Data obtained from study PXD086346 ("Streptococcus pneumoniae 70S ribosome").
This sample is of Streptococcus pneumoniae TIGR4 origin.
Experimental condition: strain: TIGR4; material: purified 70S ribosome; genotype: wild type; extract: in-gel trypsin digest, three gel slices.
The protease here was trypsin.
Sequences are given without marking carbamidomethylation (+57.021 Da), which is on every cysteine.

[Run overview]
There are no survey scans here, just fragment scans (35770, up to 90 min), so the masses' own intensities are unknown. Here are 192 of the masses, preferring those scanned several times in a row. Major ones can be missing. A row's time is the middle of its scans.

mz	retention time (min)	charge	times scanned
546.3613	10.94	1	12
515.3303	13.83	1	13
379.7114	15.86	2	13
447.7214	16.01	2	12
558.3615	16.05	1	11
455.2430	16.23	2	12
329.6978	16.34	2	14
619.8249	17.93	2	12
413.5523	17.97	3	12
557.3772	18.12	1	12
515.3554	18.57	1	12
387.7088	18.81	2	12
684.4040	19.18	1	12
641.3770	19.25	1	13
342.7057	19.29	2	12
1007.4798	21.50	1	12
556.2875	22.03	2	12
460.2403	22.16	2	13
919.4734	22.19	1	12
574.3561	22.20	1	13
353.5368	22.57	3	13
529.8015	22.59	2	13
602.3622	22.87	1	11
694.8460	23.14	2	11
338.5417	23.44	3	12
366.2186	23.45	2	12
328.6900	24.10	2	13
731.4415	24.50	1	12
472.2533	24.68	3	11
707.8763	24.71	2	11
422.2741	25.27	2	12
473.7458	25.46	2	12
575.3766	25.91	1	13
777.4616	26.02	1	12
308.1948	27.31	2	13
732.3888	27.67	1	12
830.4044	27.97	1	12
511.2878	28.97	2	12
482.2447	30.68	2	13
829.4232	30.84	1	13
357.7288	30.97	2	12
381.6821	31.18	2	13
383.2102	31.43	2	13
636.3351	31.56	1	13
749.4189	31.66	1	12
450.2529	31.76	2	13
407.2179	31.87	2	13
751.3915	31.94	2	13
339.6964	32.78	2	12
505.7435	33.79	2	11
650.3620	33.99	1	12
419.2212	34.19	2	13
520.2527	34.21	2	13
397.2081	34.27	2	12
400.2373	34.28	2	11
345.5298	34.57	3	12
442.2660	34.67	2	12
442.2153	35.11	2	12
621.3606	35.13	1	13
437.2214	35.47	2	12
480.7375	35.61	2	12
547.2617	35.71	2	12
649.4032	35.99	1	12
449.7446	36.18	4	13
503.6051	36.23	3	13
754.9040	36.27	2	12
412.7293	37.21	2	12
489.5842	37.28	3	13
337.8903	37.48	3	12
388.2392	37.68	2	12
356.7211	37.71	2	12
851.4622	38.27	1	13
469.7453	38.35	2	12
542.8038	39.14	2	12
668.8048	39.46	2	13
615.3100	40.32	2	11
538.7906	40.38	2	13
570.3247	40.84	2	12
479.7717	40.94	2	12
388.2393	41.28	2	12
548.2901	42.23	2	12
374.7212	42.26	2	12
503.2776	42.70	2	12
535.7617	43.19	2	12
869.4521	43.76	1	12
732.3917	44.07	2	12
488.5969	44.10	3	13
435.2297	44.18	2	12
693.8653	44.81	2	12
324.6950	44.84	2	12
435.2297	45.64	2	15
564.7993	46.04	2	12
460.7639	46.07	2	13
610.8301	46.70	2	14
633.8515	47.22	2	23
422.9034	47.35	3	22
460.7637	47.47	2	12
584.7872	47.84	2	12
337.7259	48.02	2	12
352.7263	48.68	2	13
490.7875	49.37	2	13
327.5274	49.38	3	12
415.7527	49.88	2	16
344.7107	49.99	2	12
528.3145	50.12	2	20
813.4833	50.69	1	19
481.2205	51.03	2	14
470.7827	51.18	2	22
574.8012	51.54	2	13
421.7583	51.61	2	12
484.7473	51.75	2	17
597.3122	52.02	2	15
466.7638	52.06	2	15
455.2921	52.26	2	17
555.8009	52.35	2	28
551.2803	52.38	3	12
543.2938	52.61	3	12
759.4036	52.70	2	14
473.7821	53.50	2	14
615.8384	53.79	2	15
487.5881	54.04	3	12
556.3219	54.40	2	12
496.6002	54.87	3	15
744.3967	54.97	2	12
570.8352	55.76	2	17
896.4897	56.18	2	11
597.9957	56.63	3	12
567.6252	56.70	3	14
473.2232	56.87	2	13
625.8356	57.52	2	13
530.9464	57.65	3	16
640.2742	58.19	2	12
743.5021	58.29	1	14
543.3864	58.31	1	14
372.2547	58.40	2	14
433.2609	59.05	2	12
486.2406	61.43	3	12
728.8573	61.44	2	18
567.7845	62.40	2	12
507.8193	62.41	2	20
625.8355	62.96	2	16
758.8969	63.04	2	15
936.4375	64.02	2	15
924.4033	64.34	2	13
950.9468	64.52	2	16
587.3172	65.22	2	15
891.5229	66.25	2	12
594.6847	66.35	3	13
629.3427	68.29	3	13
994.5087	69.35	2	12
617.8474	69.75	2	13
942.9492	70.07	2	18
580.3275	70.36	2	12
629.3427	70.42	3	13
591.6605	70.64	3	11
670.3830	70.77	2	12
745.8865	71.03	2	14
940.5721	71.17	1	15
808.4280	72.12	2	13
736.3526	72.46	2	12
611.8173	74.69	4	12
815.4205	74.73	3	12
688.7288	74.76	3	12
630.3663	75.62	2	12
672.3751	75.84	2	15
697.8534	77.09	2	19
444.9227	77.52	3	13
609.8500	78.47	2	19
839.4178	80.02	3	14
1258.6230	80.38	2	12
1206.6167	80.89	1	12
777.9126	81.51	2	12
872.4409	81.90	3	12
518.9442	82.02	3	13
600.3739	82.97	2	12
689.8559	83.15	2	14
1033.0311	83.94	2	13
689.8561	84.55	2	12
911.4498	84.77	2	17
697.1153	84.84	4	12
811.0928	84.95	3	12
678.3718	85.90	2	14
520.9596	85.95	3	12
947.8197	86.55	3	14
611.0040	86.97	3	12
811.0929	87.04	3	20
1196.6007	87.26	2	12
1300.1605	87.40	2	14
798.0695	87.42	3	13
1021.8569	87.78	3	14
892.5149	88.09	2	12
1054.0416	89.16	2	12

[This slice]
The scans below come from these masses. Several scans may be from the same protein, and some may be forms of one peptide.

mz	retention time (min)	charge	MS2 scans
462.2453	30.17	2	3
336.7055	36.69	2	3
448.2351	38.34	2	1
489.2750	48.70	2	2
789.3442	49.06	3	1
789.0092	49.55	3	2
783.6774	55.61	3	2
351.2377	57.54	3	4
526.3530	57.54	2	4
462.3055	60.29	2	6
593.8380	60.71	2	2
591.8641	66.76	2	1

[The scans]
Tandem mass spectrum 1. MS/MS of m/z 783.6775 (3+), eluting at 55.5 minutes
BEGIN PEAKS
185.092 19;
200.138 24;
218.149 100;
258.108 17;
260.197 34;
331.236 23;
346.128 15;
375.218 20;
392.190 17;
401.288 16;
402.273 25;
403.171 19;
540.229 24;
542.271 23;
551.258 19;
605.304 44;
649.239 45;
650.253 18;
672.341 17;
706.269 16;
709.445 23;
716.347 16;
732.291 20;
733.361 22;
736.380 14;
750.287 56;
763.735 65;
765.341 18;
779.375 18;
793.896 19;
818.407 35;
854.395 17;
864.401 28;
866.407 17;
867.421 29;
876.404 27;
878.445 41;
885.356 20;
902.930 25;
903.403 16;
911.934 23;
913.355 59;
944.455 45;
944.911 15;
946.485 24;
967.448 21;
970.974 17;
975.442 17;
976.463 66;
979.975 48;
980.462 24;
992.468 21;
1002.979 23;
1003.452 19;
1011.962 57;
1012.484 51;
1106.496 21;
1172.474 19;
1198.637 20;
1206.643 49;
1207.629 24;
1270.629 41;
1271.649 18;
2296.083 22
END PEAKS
Sequence: RMDMDTYTTGANQMQTEDLK (confident)
Peak labels: 260.197 (y2) | 375.218 (y3) | 605.304 (y5) | 733.361 (y6) | 864.401 (y7) | 992.468 (y8) | 1106.496 (y9) | 403.171 (b3) | 649.239 (b5) | 750.287 (b6) | 913.355 (b7) | 1172.474 (b10) | 716.347 (y6-NH3) | 975.442 (y8-NH3) | 732.291 (b6-H2O) | 885.356 (a7)

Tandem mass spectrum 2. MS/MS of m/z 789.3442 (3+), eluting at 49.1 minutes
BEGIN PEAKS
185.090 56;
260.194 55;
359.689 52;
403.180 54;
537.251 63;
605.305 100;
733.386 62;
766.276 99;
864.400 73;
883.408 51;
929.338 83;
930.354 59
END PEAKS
Sequence: RMDM[Oxidation]DTYTTGANQMQTEDLK as its M+1 isotope (tentative); or RM[Oxidation]DMDTYTTGANQMQTEDLK as its M+1 isotope (tentative)
Peak labels for the leading candidate: 260.194 (y2) | 605.305 (y5) | 864.400 (y7) | 766.276 (b6) | 929.338 (b7)

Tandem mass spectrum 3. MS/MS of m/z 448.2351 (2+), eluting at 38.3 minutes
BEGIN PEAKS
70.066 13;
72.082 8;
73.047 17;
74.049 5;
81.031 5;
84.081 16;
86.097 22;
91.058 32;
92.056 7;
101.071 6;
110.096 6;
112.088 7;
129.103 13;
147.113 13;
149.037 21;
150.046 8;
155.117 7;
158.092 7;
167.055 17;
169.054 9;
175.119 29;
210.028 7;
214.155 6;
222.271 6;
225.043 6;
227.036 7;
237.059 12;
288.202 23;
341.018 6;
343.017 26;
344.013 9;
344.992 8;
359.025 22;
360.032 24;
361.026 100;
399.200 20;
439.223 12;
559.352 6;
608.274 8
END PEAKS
Sequence: unassigned

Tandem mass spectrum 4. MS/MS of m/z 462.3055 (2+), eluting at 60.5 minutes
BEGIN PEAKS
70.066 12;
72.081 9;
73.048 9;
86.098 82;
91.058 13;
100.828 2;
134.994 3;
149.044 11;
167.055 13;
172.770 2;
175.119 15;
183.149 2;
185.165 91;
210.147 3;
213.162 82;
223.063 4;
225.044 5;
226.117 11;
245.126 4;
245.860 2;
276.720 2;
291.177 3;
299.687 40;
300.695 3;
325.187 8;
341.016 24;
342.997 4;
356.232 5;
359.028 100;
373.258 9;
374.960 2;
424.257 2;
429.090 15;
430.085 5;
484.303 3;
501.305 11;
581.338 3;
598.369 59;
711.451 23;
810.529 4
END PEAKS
Sequence: IVLPQVVR (confident)
Peak labels: 175.119 (y1) | 373.258 (y3) | 501.305 (y4) | 598.369 (y5) | 299.687 (y5 2+) | 711.451 (y6) | 356.232 (y6 2+) | 810.529 (y7) | 213.162 (b2) | 581.338 (y5-NH3) | 291.177 (y5-NH3 2+) | 185.165 (a2) | 226.117 (PQ internal) | 325.187 (PQV internal) | 424.257 (PQVV internal) | 70.066 (Imm-P) | 72.081 (Imm-V) | 86.098 (Imm-L/I)

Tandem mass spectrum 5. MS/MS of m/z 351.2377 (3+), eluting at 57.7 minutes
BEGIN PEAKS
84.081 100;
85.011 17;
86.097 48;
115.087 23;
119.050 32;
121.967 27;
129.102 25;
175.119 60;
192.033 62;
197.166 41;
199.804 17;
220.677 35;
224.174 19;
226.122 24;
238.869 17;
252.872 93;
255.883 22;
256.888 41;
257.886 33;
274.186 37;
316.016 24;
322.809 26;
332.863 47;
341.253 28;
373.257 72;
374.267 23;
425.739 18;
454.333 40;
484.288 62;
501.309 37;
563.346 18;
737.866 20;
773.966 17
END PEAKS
Against scan 4, the neutral mass is about 128.09 Da heavier. Shared peaks include scan 4's y1, y3 and y4. Moved by the same mass: scan 4's b2 to 341.253 (b3 here).
Sequence: KIVLPQVVR (confident)
Peak labels: 175.119 (y1) | 274.186 (y2) | 373.257 (y3) | 501.309 (y4) | 341.253 (b3) | 454.333 (b4) | 484.288 (y4-NH3) | 224.174 (b2-H2O) | 84.081 (Imm-K-NH3) | 86.097 (Imm-L/I)

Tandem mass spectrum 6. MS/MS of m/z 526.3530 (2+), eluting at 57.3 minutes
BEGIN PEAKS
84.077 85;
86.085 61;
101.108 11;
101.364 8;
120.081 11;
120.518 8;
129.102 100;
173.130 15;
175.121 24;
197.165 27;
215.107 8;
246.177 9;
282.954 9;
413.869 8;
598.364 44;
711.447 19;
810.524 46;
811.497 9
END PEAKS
Compared with scan 4, the neutral mass is about 128.09 Da heavier. Recurring here: that scan's y1, y5, y6 and y7.
Sequence: KIVLPQVVR (confident)
Peak labels: 175.121 (y1) | 598.364 (y5) | 711.447 (y6) | 810.524 (y7) | 101.108 (a1)

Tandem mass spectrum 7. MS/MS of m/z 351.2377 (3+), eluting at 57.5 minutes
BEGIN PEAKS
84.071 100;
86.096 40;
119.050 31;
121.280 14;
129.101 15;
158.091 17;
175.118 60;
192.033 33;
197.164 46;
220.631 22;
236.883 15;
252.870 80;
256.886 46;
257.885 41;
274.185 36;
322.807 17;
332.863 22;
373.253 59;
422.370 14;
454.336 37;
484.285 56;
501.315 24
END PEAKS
Same precursor as scan 5 and at about the same time. Shared peaks include that scan's b4, y1, y2, y3 and y4.
Sequence: KIVLPQVVR (confident)
Peak labels: 175.118 (y1) | 274.185 (y2) | 373.253 (y3) | 501.315 (y4) | 454.336 (b4) | 158.091 (y1-NH3) | 484.285 (y4-NH3) | 86.096 (Imm-L/I)

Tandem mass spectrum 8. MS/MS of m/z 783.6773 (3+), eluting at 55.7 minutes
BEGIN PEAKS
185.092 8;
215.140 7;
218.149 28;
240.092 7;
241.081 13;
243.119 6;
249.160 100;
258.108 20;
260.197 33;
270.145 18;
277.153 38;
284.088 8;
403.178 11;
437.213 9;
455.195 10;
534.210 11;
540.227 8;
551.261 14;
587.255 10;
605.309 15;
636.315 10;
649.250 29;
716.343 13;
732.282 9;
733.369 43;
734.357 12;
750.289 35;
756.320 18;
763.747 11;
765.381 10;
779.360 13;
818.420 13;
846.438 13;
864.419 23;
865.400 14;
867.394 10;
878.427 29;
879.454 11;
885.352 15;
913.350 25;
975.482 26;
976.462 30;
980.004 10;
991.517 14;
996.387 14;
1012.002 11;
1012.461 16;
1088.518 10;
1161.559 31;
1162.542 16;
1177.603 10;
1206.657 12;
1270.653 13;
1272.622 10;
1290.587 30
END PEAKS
The same precursor as scan 1 and at about the same time. Recurring here: that scan's b3, b5, b6, b7, y2, y5, y6 and y7.
Sequence: RMDMDTYTTGANQMQTEDLK (fairly confident)
Peak labels: 260.197 (y2) | 605.309 (y5) | 733.369 (y6) | 864.419 (y7) | 403.178 (b3) | 534.210 (b4) | 649.250 (b5) | 750.289 (b6) | 913.350 (b7) | 716.343 (y6-NH3) | 1088.518 (y9-H2O) | 732.282 (b6-H2O) | 996.387 (b8-H2O) | 885.352 (a7)

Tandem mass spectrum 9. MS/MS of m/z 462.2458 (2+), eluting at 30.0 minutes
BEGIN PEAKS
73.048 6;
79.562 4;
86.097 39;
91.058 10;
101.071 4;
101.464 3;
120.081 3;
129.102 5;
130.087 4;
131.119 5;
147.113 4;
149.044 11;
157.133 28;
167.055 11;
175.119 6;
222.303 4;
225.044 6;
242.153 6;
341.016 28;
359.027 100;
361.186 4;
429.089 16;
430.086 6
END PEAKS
Sequence: no confident match

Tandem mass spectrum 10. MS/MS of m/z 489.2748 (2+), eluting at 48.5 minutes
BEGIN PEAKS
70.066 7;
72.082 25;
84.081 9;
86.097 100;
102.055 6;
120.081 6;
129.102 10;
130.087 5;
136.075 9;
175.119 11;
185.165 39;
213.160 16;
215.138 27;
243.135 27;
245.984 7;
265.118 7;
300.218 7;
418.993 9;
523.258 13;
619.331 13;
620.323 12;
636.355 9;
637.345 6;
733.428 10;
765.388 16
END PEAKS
Sequence: VLEIYNAR (confident)
Peak labels: 175.119 (y1) | 523.258 (y4) | 765.388 (y6) | 213.160 (b2) | 185.165 (a2) | 215.138 (LE-CO internal) | 243.135 (LE internal) | 72.082 (Imm-V) | 86.097 (Imm-L/I) | 102.055 (Imm-E) | 136.075 (Imm-Y)

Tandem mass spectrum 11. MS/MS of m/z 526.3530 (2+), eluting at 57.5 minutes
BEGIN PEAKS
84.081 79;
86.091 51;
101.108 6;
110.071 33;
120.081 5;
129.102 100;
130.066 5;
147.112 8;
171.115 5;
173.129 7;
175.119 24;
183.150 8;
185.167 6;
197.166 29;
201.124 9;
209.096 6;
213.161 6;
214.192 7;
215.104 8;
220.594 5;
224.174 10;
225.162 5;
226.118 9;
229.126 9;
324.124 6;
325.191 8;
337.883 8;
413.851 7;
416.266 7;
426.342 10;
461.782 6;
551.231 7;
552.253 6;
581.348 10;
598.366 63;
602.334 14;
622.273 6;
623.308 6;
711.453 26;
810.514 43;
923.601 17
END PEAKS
The same precursor as scan 6 and at about the same time. Recurring here: that scan's y1, y5, y6 and y7.
Sequence: KIVLPQVVR (confident)
Peak labels: 175.119 (y1) | 598.366 (y5) | 711.453 (y6) | 810.514 (y7) | 923.601 (y8) | 224.174 (b2-H2O) | 225.162 (b2-NH3) | 101.108 (a1) | 214.192 (a2) | 84.081 (Imm-K-NH3)

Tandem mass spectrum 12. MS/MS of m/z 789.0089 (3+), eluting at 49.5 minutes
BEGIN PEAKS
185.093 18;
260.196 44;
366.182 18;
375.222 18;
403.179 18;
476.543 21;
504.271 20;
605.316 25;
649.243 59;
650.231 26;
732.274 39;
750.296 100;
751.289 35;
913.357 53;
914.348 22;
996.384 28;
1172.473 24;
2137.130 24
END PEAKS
Against scan 1, this peptide measures about 15.99 Da heavier. The peaks in common include that scan's b3, b5, b6, b7, b10, y2, y3 and y5.
Sequence: RMDMDTYTTGANQM[Oxidation]QTEDLK (fairly confident)
Peak labels: 260.196 (y2) | 375.222 (y3) | 504.271 (y4) | 605.316 (y5) | 403.179 (b3) | 649.243 (b5) | 750.296 (b6) | 913.357 (b7) | 1172.473 (b10) | 732.274 (b6-H2O) | 996.384 (b8-H2O)

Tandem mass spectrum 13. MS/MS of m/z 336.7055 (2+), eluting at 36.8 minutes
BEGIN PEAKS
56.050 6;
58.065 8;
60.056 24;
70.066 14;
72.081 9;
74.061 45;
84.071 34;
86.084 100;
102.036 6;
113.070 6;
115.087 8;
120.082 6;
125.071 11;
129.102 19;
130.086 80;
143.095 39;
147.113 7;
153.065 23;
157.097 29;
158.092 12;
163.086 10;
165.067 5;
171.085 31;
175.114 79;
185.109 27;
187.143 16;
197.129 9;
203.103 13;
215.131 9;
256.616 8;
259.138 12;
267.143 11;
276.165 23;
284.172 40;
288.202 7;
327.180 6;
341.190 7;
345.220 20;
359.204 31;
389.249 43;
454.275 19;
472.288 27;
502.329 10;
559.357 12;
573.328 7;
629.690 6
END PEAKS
Sequence: not identified

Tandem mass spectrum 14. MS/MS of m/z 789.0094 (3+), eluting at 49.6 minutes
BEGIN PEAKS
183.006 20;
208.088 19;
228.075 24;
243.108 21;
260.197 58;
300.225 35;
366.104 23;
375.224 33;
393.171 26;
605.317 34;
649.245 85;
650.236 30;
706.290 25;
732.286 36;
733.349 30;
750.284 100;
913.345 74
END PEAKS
The same precursor as scan 12 and at about the same time. The peaks in common include that scan's b5, b6, b7, y2, y3 and y5.
Sequence: RMDMDTYTTGANQM[Oxidation]QTEDLK (fairly confident)
Peak labels: 260.197 (y2) | 375.224 (y3) | 605.317 (y5) | 649.245 (b5) | 750.284 (b6) | 913.345 (b7) | 732.286 (b6-H2O) | 243.108 (NQ internal)

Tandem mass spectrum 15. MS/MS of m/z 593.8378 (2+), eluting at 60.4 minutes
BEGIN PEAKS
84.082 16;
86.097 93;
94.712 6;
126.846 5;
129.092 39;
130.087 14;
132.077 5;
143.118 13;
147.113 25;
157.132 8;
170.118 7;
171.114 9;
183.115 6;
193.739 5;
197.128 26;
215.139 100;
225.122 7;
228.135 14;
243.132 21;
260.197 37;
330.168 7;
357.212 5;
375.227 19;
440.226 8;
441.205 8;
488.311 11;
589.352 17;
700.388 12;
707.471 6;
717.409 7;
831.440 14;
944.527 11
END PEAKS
Sequence: EILNQTLDLK (confident)
Peak labels: 147.113 (y1) | 260.197 (y2) | 375.227 (y3) | 488.311 (y4) | 589.352 (y5) | 717.409 (y6) | 944.527 (y8) | 243.132 (b2) | 130.087 (y1-NH3) | 357.212 (y3-H2O) | 700.388 (y6-NH3) | 225.122 (b2-H2O) | 215.139 (a2) | 228.135 (LN internal) | 330.168 (TLD internal) | 84.082 (Imm-K-NH3) | 86.097 (Imm-L/I)

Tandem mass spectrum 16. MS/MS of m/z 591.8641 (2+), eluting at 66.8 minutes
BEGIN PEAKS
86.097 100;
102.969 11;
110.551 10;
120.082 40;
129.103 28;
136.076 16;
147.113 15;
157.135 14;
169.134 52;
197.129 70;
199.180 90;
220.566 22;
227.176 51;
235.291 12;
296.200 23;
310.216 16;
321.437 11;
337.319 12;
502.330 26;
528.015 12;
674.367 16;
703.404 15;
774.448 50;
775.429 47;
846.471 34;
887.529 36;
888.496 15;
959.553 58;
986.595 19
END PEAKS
Sequence: VPVIALSQLSR (fairly confident)
Peak labels: 703.404 (y6) | 774.448 (y7) | 887.529 (y8) | 986.595 (y9) | 197.129 (b2) | 296.200 (b3) | 169.134 (a2) | 86.097 (Imm-L/I)

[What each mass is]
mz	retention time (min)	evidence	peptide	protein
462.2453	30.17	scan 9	unassigned	-
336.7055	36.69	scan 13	unassigned	-
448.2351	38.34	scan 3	unassigned	-
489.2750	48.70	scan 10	VLEIYNAR	Transketolase, C-terminal subunit (A0A0H2US23)
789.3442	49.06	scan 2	RMDM[Oxidation]DTYTTGANQMQTEDLK as its M+1 isotope (site uncertain)	Amino acid ABC transporter, amino acid-binding protein/permease protein (A0A0H2UNP9)
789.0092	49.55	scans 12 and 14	RMDMDTYTTGANQM[Oxidation]QTEDLK	Amino acid ABC transporter, amino acid-binding protein/permease protein (A0A0H2UNP9)
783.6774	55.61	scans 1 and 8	RMDMDTYTTGANQMQTEDLK	Amino acid ABC transporter, amino acid-binding protein/permease protein (A0A0H2UNP9)
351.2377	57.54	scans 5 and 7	KIVLPQVVR	Amino acid ABC transporter, amino acid-binding protein/permease protein (A0A0H2UNP9)
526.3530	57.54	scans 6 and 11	KIVLPQVVR	Amino acid ABC transporter, amino acid-binding protein/permease protein (A0A0H2UNP9)
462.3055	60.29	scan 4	IVLPQVVR	Amino acid ABC transporter, amino acid-binding protein/permease protein (A0A0H2UNP9)
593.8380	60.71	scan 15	EILNQTLDLK	Transketolase, C-terminal subunit (A0A0H2US23)
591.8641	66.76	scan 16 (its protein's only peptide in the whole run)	VPVIALSQLSR	dnaC (rests on one peptide)

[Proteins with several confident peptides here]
- Scans 1, 2, 4, 5, 6, 7, 8, 11, 12 and 14: 3 peptides of Amino acid ABC transporter, amino acid-binding protein/permease protein (SP_0453, A0A0H2UNP9). These scans cover residues 424-432 and 502-521 of its 521 residues.
- Scans 10 and 15: 2 peptides of Transketolase, C-terminal subunit (SP_2127, A0A0H2US23). These scans cover residues 148-157 and 303-310 of its 310 residues.